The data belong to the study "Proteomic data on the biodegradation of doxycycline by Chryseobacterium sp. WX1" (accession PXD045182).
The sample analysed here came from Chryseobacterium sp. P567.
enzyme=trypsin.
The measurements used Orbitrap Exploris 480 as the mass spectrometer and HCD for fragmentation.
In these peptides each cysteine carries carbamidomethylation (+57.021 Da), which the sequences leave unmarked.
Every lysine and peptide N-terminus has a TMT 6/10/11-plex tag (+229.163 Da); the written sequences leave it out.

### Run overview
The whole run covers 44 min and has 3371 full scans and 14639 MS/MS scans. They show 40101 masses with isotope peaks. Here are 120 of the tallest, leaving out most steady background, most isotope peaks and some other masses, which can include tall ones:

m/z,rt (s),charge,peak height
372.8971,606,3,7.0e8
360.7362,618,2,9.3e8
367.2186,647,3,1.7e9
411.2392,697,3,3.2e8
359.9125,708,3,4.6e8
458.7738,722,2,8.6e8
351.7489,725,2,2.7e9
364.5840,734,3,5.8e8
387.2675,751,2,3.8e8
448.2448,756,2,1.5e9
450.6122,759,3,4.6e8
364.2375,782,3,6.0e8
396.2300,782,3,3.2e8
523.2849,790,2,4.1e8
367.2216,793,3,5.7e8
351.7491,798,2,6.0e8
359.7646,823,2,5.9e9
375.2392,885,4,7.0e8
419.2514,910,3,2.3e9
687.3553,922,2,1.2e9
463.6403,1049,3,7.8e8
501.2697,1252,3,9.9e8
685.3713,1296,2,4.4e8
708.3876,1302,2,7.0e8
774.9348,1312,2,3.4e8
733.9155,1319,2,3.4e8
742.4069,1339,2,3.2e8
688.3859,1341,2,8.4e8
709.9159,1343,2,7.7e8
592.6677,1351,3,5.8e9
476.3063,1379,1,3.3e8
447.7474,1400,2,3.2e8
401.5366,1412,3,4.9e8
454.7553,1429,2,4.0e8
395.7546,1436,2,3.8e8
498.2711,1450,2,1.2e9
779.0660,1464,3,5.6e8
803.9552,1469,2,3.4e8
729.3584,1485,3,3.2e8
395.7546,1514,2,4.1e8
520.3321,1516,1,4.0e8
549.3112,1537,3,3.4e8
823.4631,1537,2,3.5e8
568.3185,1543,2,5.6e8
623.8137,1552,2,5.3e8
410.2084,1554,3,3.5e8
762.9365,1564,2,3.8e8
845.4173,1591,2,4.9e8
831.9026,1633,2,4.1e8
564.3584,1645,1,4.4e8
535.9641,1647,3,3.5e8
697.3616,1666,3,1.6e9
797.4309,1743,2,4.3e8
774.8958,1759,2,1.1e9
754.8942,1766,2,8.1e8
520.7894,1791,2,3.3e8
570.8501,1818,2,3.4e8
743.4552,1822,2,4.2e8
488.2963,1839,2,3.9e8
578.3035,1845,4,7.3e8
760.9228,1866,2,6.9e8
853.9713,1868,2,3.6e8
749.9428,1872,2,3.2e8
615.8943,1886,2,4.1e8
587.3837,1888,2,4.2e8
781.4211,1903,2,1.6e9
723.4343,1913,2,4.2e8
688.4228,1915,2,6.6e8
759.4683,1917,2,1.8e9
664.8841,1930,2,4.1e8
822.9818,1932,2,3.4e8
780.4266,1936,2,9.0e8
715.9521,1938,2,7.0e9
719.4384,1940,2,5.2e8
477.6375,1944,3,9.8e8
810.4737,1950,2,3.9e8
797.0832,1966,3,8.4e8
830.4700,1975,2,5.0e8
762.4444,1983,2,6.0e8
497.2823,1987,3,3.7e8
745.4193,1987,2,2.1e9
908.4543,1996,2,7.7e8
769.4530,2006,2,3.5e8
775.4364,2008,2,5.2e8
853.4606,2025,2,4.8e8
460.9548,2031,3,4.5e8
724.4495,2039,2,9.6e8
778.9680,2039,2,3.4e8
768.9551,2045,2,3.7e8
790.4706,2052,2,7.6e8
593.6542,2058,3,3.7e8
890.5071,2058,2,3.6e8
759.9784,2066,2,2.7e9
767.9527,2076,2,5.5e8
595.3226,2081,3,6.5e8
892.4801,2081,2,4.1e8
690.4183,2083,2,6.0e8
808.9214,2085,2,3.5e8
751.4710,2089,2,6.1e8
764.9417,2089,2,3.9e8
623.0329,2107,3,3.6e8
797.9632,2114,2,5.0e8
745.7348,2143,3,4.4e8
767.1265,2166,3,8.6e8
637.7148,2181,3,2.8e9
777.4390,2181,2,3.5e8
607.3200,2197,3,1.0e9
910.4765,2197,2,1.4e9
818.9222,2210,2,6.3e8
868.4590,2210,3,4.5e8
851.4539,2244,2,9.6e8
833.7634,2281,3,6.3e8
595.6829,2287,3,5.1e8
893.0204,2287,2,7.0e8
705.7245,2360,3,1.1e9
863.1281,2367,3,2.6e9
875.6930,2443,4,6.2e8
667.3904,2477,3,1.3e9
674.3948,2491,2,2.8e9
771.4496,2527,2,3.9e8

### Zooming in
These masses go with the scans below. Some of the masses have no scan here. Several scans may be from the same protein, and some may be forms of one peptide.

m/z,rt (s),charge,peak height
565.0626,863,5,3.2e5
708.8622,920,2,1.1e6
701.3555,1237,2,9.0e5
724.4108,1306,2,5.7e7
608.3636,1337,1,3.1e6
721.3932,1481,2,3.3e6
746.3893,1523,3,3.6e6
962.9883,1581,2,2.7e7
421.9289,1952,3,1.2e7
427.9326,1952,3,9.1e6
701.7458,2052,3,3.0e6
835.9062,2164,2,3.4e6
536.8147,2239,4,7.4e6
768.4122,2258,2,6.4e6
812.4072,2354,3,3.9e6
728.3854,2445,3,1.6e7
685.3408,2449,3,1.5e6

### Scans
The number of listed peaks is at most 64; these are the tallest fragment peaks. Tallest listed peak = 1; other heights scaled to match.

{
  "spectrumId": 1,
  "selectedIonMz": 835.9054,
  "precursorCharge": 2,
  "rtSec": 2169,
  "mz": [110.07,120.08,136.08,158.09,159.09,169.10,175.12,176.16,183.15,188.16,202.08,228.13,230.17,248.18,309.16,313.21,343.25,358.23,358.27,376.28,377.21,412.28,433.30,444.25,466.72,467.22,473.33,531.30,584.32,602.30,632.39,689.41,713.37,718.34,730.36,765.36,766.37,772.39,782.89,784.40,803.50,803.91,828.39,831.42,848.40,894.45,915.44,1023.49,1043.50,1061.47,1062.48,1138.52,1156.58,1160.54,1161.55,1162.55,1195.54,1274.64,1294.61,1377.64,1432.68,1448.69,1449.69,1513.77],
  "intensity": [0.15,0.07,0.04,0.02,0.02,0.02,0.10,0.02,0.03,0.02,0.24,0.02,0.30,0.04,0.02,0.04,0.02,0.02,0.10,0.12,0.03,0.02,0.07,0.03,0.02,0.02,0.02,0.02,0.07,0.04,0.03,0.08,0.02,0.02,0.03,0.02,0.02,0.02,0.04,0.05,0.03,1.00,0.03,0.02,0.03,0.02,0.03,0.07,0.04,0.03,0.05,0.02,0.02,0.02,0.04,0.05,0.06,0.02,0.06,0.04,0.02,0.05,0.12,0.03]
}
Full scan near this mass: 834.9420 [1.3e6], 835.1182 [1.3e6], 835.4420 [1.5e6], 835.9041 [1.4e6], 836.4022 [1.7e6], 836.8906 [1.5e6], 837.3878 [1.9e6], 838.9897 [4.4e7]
First choice: M[+15.9949]VGDEAMQLFER, 90%
Labelled peaks:
immonium F: 120.08
y1-NH3+: 158.09
y1+: 175.12
whole tag: 230.17
b1+: 377.21
b2-CH4SO+: 412.28
b4-CH4SO+: 584.32
b5-CH4SO+: 713.37
b6-CH4SO+: 784.40
precursor-CH4SO++: 803.91
b6+: 848.40
y7+: 894.45
b7-CH4SO+: 915.44
y8+: 1023.49
b8-CH4SO+: 1043.50
y9+: 1138.52
b9-CH4SO+: 1156.58
y10+: 1195.54
y11+: 1294.61

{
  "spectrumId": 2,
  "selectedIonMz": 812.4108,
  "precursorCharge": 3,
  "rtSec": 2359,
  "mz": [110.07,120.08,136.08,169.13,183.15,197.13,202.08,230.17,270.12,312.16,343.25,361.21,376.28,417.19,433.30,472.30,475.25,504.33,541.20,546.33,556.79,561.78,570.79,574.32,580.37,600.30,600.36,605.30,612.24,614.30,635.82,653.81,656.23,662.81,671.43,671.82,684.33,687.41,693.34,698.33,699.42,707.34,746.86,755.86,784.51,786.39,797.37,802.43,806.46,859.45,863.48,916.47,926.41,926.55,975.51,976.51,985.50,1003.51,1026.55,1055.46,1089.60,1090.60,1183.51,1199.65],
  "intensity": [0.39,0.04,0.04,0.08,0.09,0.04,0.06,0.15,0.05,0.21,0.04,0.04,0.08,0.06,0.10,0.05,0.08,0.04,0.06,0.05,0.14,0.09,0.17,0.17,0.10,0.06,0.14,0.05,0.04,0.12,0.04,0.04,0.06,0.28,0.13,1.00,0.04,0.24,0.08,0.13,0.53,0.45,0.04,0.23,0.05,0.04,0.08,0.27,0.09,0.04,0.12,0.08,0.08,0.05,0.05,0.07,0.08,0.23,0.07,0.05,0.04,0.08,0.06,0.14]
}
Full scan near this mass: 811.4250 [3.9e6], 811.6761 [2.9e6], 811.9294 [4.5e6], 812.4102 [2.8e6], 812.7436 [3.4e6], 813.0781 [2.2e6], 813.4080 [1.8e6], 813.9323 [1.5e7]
First choice: M[+15.9949]GFSEEEQLLYGPEFGK, 90%
Labelled peaks:
immonium F: 120.08
immonium Y: 136.08
whole tag: 230.17
y1+: 376.28
y2+: 433.30
y3+: 580.37
b5+: 797.37
y5+: 806.46
y6+: 863.48
b6+: 926.41
y7+: 1026.55
b7+: 1055.46
b8+: 1183.51

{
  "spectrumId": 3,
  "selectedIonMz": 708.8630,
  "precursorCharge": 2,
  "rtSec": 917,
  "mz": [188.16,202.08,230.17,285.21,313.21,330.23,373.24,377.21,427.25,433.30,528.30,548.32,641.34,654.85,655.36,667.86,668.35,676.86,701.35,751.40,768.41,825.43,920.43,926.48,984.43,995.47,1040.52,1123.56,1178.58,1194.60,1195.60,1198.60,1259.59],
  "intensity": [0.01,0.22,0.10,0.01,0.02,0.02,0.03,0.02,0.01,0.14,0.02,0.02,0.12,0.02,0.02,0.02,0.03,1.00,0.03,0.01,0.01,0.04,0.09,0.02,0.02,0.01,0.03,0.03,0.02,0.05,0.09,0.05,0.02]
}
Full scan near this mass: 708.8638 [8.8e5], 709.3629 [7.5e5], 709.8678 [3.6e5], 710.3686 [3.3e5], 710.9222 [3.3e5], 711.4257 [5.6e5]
First choice: M[+15.9949]NTGGYDGK, 90%
Labelled peaks:
whole tag: 230.17
b1+: 377.21
b2-CH4SO+: 427.25
y2+: 433.30
b3-CH4SO+: 528.30
y3+: 548.32
precursor-CH4SO++: 676.86
y5+: 768.41
y6+: 825.43
b7-CH4SO+: 920.43
y7+: 926.48
b7+: 984.43
y8+: 1040.52

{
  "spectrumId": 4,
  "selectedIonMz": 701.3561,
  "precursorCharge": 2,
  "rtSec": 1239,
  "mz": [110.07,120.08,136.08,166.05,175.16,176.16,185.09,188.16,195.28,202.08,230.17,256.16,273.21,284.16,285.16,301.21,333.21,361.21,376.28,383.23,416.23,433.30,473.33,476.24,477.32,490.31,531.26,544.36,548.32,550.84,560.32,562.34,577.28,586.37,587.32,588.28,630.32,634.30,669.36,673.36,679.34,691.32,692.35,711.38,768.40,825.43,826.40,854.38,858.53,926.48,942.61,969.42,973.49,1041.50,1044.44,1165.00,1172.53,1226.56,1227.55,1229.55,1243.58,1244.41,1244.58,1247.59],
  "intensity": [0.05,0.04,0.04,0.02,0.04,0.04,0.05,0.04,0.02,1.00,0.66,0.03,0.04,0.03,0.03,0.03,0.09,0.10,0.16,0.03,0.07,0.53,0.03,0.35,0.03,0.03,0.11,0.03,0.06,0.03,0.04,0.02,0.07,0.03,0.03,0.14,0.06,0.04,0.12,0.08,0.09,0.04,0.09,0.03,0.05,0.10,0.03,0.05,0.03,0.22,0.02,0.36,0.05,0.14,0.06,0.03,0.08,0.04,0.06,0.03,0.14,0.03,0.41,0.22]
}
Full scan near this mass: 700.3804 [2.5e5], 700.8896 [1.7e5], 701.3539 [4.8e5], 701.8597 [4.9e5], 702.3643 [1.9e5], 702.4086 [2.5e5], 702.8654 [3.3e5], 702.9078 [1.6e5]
Compared with scan 3, the neutral mass is about 15.01 Da lighter. The peaks in common include scan 3's y2+, y3+, y5+, y6+ and y7+. Moved by the same mass: scan 3's b7+ to 969.42.
First choice: MN[+0.9840]TGGYDGK, 99%
Labelled peaks:
immonium Y: 136.08
whole tag: 230.17
a1+: 333.21
b1+: 361.21
y1+: 376.28
y2+: 433.30
b2+: 476.24
y3+: 548.32
b3+: 577.28
b4+: 634.30
b5+: 691.32
precursor-H2O++: 692.35
y4+: 711.38
y5+: 768.40
y6+: 825.43
b6+: 854.38
y7+: 926.48
b7+: 969.42
y8+: 1041.50

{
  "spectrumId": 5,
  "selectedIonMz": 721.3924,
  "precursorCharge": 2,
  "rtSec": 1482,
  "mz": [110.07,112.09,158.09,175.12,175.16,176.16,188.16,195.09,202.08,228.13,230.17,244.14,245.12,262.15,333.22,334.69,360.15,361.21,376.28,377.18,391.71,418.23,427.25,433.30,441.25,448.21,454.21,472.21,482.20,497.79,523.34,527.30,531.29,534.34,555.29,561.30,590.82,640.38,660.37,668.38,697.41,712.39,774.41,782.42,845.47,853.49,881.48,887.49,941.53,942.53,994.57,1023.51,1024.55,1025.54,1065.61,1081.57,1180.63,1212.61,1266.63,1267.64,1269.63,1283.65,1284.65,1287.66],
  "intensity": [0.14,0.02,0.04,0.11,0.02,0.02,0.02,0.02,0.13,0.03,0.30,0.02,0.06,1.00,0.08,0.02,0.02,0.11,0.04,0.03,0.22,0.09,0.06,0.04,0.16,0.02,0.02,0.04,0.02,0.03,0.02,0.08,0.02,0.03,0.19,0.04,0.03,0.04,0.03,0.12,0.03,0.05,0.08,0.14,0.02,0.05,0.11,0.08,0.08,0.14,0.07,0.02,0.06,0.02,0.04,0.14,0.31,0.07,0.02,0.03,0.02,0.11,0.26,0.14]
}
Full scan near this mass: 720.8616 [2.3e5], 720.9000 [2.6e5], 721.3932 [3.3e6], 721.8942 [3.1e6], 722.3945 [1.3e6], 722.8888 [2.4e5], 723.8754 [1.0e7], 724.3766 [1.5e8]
First choice: MGHINVLADSR, 99%
Labelled peaks:
immonium H: 110.07
immonium R-NH3: 112.09
y1-NH3+: 158.09
y1+: 175.12
internal GH: 195.09
internal IN: 228.13
whole tag: 230.17
y2-H2O+: 244.14
y2-NH3+: 245.12
y2+: 262.15
a1+: 333.22
y3-NH3+: 360.15
b1+: 361.21
y3+: 377.18
b5++: 391.71
b2+: 418.23
b6++: 441.25
y4+: 448.21
b7++: 497.79
a3+: 527.30
b3+: 555.29
y5+: 561.30
b9++: 590.82
a4+: 640.38
y6+: 660.37
b4+: 668.38
precursor-H2O++: 712.39
y7+: 774.41
b5+: 782.42
a6+: 853.49
b6+: 881.48
y8+: 887.49
b7+: 994.57
y9+: 1024.55
b8+: 1065.61
y10+: 1081.57
b9+: 1180.63

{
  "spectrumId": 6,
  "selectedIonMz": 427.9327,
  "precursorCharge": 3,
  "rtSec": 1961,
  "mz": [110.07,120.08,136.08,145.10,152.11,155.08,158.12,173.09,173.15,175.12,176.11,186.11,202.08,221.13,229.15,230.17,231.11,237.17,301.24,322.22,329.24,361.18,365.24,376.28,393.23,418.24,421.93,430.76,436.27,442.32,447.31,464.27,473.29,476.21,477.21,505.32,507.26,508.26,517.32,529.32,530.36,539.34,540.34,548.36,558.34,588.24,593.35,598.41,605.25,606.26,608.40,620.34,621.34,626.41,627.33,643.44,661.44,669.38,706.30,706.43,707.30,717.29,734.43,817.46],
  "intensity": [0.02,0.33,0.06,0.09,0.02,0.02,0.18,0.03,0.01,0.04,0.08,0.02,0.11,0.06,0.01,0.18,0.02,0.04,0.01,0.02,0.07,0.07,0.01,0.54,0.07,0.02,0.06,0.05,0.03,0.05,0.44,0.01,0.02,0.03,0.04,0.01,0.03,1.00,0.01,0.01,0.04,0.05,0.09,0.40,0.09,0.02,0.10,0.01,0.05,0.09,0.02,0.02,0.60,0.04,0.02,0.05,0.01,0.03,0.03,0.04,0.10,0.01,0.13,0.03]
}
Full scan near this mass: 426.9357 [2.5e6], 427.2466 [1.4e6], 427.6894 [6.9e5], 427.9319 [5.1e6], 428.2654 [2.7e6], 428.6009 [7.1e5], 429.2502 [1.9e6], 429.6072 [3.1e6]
First choice: YDLLTAK, 95%
Labelled peaks:
immonium Y: 136.08
internal TA-CO: 145.10
internal TA-H2O: 155.08
internal TA: 173.09
whole tag: 230.17
y4-H2O++: 322.22
a1+: 365.24
y1+: 376.28
b1+: 393.23
precursor-H2O+++: 421.93
y6-H2O++: 436.27
y2+: 447.31
b2+: 508.26
y3+: 548.36
a3+: 593.35
b3+: 621.34
y4-H2O+: 643.44
y4+: 661.44
a4+: 706.43
b4+: 734.43
b5-H2O+: 817.46

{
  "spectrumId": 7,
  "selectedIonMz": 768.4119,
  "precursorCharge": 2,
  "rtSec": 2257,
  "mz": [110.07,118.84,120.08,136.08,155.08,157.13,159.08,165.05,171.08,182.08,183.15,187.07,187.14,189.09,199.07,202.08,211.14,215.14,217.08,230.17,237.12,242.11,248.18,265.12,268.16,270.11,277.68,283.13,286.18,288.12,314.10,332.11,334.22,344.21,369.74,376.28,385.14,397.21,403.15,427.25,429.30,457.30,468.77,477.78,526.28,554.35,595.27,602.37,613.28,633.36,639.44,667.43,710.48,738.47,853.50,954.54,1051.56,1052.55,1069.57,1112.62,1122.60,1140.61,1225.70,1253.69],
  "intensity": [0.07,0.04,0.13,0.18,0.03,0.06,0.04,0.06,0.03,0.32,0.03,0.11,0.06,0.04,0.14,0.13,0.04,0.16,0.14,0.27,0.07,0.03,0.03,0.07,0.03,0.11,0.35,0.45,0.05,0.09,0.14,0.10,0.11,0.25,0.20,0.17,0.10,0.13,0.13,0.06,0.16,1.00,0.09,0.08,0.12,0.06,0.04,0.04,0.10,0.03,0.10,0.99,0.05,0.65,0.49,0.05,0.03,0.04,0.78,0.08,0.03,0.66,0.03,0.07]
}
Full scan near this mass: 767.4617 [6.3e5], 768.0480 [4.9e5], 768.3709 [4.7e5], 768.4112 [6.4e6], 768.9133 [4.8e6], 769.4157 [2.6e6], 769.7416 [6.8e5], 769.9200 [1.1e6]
First choice: NLPLADTDAITY, 99%
Labelled peaks:
immonium Y: 136.08
internal AD-CO: 159.08
y1+: 182.08
internal LP-CO: 183.15
internal AD: 187.07
internal IT-CO: 187.14
internal DT-CO: 189.09
internal DT-H2O: 199.07
internal LP: 211.14
internal IT: 215.14
internal DT: 217.08
whole tag: 230.17
y2-H2O+: 265.12
internal AIT-H2O: 268.16
internal ADT-H2O: 270.11
y2+: 283.13
internal AIT: 286.18
internal ADT: 288.12
internal DTD-H2O: 314.10
internal DTD: 332.11
b1+: 344.21
internal PLAD: 397.21
internal ADTD: 403.15
a2+: 429.30
b2+: 457.30
b3+: 554.35
internal PLADTD: 613.28
a4+: 639.44
b4+: 667.43
a5+: 710.48
b5+: 738.47
b6+: 853.50
b7+: 954.54
b8-H2O+: 1051.56
b8-NH3+: 1052.55
b8+: 1069.57
a9+: 1112.62
b9-H2O+: 1122.60
b9+: 1140.61
a10+: 1225.70
b10+: 1253.69

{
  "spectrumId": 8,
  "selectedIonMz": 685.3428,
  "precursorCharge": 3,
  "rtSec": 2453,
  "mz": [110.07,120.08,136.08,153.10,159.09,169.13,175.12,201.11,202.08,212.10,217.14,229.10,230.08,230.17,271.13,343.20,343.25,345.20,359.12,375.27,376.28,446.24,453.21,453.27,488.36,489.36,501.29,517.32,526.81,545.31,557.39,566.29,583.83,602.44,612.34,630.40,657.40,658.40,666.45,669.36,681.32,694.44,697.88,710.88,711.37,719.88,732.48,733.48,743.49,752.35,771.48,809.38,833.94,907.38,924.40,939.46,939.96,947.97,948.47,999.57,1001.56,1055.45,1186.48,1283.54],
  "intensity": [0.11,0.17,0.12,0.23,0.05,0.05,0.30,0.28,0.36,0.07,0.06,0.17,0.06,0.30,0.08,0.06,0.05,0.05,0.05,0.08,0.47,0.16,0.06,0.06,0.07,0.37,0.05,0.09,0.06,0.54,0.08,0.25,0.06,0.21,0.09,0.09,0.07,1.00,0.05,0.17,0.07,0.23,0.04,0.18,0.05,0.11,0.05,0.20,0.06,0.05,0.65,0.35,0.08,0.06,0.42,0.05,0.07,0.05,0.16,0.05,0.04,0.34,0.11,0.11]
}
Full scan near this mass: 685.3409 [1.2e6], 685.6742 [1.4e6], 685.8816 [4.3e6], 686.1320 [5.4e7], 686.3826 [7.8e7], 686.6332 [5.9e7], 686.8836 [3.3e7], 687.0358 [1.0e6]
First choice: N[+0.9840]TVLLPMMN[+0.9840]GADIYDR, 99%
Labelled peaks:
immonium Y: 136.08
y1+: 175.12
internal PM-CO: 201.11
internal PM: 229.10
whole tag: 230.17
b1+: 345.20
internal N[+0.9840]GAD: 359.12
b2+: 446.24
y3+: 453.21
a3+: 517.32
b3+: 545.31
y4+: 566.29
a4+: 630.40
b4+: 658.40
y5+: 681.32
a5+: 743.49
y6+: 752.35
b5+: 771.48
y7+: 809.38
y8-NH3+: 907.38
y8+: 924.40
b7+: 999.57
y9+: 1055.45
y10+: 1186.48
y11+: 1283.54

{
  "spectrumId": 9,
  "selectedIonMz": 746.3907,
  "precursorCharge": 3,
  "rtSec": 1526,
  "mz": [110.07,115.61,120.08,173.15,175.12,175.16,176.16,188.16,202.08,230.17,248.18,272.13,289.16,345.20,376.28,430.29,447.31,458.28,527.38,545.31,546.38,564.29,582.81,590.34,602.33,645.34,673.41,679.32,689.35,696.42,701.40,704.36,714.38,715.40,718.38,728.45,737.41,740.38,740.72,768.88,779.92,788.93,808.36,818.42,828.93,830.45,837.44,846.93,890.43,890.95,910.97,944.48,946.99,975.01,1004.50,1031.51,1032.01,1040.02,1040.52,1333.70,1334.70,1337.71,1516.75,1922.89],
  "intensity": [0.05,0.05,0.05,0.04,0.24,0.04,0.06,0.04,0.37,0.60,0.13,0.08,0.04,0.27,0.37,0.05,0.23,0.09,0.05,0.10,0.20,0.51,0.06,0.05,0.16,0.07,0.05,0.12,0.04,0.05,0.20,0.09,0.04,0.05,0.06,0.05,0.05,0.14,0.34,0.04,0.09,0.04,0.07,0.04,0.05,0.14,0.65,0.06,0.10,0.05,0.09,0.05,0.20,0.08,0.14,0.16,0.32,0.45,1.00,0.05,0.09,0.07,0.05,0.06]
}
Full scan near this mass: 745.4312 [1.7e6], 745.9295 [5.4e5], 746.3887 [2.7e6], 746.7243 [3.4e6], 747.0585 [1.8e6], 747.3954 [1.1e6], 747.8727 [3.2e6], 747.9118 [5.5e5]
First choice: DLSGVENQKEDFQNR, 99%
Labelled peaks:
immonium F: 120.08
y1+: 175.12
whole tag: 230.17
y2-NH3+: 272.13
y2+: 289.16
b1+: 345.20
a2+: 430.29
b2+: 458.28
b3+: 545.31
y4+: 564.29
b4+: 602.33
a5+: 673.41
y5+: 679.32
b5+: 701.40
y9++: 704.36
b9++: 715.40
precursor-H2O+++: 740.38
precursor-NH3+++: 740.72
y10++: 768.88
b10++: 779.92
y6+: 808.36
y11++: 818.42
b11-NH3++: 828.93
b6+: 830.45
b11++: 837.44
y12++: 846.93
y13++: 890.43
b12++: 910.97
b7+: 944.48
y14++: 946.99
b13++: 975.01

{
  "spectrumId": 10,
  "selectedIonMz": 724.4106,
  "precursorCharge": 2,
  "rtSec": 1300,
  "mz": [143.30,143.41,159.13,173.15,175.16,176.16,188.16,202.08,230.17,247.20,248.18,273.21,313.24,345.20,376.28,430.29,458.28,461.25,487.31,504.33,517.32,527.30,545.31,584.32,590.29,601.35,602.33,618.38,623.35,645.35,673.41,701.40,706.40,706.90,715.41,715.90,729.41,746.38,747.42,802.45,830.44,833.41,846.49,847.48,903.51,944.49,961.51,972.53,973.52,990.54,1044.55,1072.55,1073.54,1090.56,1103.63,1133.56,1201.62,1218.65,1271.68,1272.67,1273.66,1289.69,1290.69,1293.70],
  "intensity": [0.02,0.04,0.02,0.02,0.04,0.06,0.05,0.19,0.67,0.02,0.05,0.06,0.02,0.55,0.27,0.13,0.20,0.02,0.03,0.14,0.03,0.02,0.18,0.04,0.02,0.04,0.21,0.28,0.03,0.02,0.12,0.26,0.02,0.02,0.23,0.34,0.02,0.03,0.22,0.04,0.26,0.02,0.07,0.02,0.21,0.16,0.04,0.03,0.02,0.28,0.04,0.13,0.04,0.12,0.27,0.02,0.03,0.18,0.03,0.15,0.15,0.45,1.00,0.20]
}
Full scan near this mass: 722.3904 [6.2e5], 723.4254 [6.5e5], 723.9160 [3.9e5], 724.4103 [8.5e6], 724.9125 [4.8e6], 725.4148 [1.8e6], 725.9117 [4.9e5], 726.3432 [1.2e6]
Compared with scan 9, the neutral mass is about 789.34 Da lighter. The peaks in common include that scan's b1+, b2+, b3+, b4+, b5+, b6+ and b7+.
First choice: DLSGVENQK, 99%
Labelled peaks:
whole tag: 230.17
b1+: 345.20
y1+: 376.28
a2+: 430.29
b2+: 458.28
y2-NH3+: 487.31
y2+: 504.33
a3+: 517.32
b3-H2O+: 527.30
b3+: 545.31
b4-H2O+: 584.32
y3-NH3+: 601.35
b4+: 602.33
y3+: 618.38
a5+: 673.41
b5+: 701.40
precursor-H2O++: 715.41
precursor-NH3++: 715.90
y4-H2O+: 729.41
y4+: 747.42
a6+: 802.45
b6+: 830.44
y5+: 846.49
y6+: 903.51
b7+: 944.49
y7-H2O+: 972.53
y7-NH3+: 973.52
y7+: 990.54
a8+: 1044.55
b8+: 1072.55
y8+: 1103.63

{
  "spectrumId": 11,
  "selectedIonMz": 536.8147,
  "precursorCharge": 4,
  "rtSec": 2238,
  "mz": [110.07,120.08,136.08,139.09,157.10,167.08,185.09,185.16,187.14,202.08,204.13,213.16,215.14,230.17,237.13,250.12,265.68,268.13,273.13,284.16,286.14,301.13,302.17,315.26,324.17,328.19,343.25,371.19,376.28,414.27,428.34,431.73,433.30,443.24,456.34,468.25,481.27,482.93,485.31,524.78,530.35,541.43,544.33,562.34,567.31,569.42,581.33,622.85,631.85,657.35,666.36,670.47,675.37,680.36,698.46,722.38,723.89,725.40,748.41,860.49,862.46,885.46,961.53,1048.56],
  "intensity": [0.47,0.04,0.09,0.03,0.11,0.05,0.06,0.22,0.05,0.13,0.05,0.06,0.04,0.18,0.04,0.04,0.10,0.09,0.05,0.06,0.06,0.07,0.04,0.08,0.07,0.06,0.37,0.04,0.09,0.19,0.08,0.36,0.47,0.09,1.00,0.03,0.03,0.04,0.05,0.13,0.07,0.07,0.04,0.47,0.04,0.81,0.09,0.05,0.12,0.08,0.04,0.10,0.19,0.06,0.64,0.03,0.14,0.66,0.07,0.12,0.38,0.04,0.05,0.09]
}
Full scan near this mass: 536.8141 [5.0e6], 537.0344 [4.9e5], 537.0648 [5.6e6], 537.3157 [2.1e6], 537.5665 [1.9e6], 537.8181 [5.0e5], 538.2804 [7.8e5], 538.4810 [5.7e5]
First choice: unknown

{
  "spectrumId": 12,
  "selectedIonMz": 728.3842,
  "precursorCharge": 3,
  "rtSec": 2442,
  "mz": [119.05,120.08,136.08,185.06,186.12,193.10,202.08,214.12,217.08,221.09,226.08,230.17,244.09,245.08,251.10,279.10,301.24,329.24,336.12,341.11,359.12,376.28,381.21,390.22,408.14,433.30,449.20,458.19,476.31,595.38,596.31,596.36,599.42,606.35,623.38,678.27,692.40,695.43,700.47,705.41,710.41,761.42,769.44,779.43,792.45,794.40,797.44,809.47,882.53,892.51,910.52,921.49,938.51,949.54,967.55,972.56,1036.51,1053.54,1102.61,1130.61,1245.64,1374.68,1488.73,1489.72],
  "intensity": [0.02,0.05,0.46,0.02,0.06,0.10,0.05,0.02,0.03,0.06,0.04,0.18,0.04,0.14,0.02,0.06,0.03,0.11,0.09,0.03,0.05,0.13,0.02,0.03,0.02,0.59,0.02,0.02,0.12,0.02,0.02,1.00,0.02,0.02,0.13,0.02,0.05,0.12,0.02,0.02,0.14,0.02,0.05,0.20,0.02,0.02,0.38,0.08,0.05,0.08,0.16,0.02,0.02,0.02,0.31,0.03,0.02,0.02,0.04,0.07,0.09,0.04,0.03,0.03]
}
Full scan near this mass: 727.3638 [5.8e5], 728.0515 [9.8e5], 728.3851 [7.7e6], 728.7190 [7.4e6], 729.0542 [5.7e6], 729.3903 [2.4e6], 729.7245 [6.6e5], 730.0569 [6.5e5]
First choice: VFFSSIGYDENVYGK, 99%
Labelled peaks:
immonium F: 120.08
immonium Y: 136.08
internal NV-CO: 186.12
internal GY-CO: 193.10
internal NV: 214.12
internal DE-CO: 217.08
internal GY: 221.09
internal EN-H2O: 226.08
whole tag: 230.17
internal EN: 244.09
internal DE: 245.08
internal YD-CO: 251.10
internal YD: 279.10
a1+: 301.24
b1+: 329.24
internal GYD: 336.12
internal DEN-H2O: 341.11
internal DEN: 359.12
y1+: 376.28
internal YDE: 408.14
y2+: 433.30
internal IGYD: 449.20
internal DENV: 458.19
b2+: 476.31
a3+: 595.38
y3+: 596.36
b3+: 623.38
b4-H2O+: 692.40
y4+: 695.43
b4+: 710.41
a5+: 769.44
b5-H2O+: 779.43
y5-NH3+: 792.45
b5+: 797.44
y5+: 809.47
a6+: 882.53
b6-H2O+: 892.51
b6+: 910.52
y6-NH3+: 921.49
y6+: 938.51
b7-H2O+: 949.54
b7+: 967.55
y7-NH3+: 1036.51
y7+: 1053.54
a8+: 1102.61
b8+: 1130.61
b9+: 1245.64
b10+: 1374.68
b11+: 1488.73
b11+ iso1: 1489.72

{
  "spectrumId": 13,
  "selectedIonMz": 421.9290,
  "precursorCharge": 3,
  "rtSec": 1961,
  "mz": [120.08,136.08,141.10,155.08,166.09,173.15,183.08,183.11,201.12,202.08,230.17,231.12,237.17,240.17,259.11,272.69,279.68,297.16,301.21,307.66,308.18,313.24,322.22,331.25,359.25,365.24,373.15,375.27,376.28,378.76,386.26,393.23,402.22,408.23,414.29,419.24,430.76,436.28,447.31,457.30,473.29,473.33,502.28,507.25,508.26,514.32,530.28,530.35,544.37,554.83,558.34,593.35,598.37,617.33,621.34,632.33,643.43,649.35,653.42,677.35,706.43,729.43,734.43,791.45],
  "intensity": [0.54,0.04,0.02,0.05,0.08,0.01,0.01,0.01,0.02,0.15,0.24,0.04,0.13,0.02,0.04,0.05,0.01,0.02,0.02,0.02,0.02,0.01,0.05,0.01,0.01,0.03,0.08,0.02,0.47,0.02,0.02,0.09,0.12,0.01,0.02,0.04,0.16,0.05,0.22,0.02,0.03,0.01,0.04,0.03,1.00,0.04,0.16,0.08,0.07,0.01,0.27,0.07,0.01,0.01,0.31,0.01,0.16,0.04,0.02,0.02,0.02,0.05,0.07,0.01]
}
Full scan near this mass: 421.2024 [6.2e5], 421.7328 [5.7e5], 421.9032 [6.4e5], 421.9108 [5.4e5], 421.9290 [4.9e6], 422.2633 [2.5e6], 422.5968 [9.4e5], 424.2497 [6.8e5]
Compared with scan 6, this peptide measures about 18.01 Da lighter. The peaks in common include scan 6's b1+, b2+, b3+, b4+, y1+ and y2+. Shifted by that mass: that scan's y3+ to 530.35, y4+ to 643.43.
First choice: YDLLT[-18.0106]AK, 90%
Labelled peaks:
immonium Y: 136.08
internal T[-18.0106]A: 155.08
whole tag: 230.17
y4++: 322.22
y1-NH3+: 359.25
a1+: 365.24
y1+: 376.28
y5++: 378.76
b1+: 393.23
y6++: 436.28
y2+: 447.31
b2+: 508.26
y3+: 530.35
a3+: 593.35
b3+: 621.34
y4+: 643.43
a4+: 706.43
b4+: 734.43

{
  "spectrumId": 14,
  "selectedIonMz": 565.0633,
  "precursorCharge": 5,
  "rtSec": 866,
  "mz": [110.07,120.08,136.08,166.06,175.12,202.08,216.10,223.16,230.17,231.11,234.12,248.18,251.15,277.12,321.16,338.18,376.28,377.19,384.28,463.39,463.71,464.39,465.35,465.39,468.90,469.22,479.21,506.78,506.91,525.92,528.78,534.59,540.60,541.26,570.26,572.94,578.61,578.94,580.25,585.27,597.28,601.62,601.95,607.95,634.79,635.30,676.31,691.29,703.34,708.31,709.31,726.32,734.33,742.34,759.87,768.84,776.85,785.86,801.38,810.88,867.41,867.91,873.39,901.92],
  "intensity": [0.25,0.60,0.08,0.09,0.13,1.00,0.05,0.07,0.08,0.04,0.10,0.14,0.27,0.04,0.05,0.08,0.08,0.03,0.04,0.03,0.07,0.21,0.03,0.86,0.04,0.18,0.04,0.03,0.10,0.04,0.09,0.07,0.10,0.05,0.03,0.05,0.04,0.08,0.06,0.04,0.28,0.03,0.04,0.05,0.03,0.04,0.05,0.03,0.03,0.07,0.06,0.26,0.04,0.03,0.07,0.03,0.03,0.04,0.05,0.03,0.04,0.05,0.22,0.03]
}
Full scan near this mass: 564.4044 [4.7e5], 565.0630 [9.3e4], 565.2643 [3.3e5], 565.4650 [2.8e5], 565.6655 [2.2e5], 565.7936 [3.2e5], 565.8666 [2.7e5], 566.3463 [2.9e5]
First choice: LHNSGHQSQEGNTNSQFEQMYR, 90%
Labelled peaks:
immonium H: 110.07
immonium F: 120.08
immonium Y: 136.08
y1+: 175.12
whole tag: 230.17
y2-NH3+: 321.16
y2+: 338.18
b11+++: 468.90
y3+: 469.22
b12+++: 506.91
b13+++: 540.60
b14+++: 578.61
b14+++ iso1: 578.94
y4-NH3+: 580.25
y4+: 597.28
y5-H2O+: 708.31
y11++: 709.31
y5+: 726.32
b18+++: 742.34
b12++: 759.87
b13-H2O++: 801.38
b14++: 867.41
b14++ iso1: 867.91
y6+: 873.39
b15-H2O++: 901.92

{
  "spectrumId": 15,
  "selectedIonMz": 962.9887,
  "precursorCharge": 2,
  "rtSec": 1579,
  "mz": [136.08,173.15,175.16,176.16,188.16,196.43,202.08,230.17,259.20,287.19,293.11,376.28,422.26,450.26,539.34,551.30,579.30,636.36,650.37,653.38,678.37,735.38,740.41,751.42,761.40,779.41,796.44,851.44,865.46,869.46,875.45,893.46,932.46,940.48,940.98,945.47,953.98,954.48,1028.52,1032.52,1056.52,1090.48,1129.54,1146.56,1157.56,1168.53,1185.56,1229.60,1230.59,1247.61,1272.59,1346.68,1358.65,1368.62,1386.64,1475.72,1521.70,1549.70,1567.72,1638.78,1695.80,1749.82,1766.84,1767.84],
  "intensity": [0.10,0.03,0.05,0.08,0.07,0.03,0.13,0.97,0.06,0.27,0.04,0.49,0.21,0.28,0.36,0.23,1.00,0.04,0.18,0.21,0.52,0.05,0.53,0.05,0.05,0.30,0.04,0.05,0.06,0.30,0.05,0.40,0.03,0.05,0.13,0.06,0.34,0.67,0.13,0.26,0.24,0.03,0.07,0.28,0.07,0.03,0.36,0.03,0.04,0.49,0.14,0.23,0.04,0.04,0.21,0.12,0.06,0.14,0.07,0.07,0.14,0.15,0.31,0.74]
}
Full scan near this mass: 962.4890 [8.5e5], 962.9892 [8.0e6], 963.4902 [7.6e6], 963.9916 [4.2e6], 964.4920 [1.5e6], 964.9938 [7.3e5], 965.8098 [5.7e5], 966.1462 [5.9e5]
First choice: GYEVTNYESNYK, 99%
Labelled peaks:
immonium Y: 136.08
whole tag: 230.17
a1+: 259.20
b1+: 287.19
internal YE: 293.11
y1+: 376.28
a2+: 422.26
b2+: 450.26
y2+: 539.34
a3+: 551.30
b3+: 579.30
y3-NH3+: 636.36
a4+: 650.37
y3+: 653.38
b4+: 678.37
y4+: 740.41
a5+: 751.42
b5-H2O+: 761.40
b5+: 779.41
y5-H2O+: 851.44
a6+: 865.46
y5+: 869.46
b6+: 893.46
precursor-H2O++: 953.98
precursor-NH3++: 954.48
a7+: 1028.52
y6+: 1032.52
b7+: 1056.52
y7-NH3+: 1129.54
y7+: 1146.56
a8+: 1157.56
b8-NH3+: 1168.53
b8+: 1185.56
y8-H2O+: 1229.60
y8-NH3+: 1230.59
y8+: 1247.61
b9+: 1272.59
y9+: 1346.68
a10+: 1358.65
b10-H2O+: 1368.62
b10+: 1386.64
y10+: 1475.72
a11+: 1521.70
b11+: 1549.70
y11+: 1638.78

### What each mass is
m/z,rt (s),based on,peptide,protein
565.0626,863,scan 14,LHNSGHQSQEGNTNSQFEQMYR,purK
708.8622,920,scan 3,M[+15.9949]NTGGYDGK,purK
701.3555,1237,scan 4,MN[+0.9840]TGGYDGK,purK
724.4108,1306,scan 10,DLSGVENQK,non-specific protein-tyrosine kinase (A0A411DQV5)
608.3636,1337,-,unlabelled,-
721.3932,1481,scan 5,MGHINVLADSR,purK
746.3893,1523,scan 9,DLSGVENQKEDFQNR,non-specific protein-tyrosine kinase (A0A411DQV5)
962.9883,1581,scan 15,GYEVTNYESNYK,a variant or close relative of lpxK
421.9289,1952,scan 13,YDLLT[-18.0106]AK,GNAT family N-acetyltransferase (A0A411DMJ9)
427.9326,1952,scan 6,YDLLTAK,GNAT family N-acetyltransferase (A0A411DMJ9)
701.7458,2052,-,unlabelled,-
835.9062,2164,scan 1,M[+15.9949]VGDEAMQLFER,lpxK
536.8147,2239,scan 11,unlabelled,-
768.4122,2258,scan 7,NLPLADTDAITY,purK
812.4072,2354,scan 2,M[+15.9949]GFSEEEQLLYGPEFGK,GNAT family N-acetyltransferase (A0A411DMJ9)
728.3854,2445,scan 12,VFFSSIGYDENVYGK,lpxK
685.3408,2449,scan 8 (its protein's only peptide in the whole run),N[+0.9840]TVLLPMMN[+0.9840]GADIYDR,2-dehydropantoate 2-reductase (A0A0N0IU15) (rests on one peptide)

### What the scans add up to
- Scans 1, 12 and 15: 3 peptides of Tetraacyldisaccharide 4'-kinase (lpxK, A0A0N0IX02, Chryseobacterium indologenes) or of its close relatives.
- Scans 2, 6 and 13: 2 peptides of GNAT family N-acetyltransferase (EU348_10545, A0A411DMJ9, Chryseobacterium indologenes). These scans cover residues 43-49 and 178-194 of its 802 residues.
- Scans 3, 4, 5, 7 and 14: 4 peptides of N5-carboxyaminoimidazole ribonucleotide synthase (purK, A0A411DIV0, Chryseobacterium indologenes). These scans cover residues 136-144, 259-280, 284-295 and 341-351 of its 370 residues.
- Scans 9 and 10: 2 peptides of non-specific protein-tyrosine kinase (EU348_16755, A0A411DQV5, Chryseobacterium indologenes). These scans cover residues 279-293 of its 781 residues.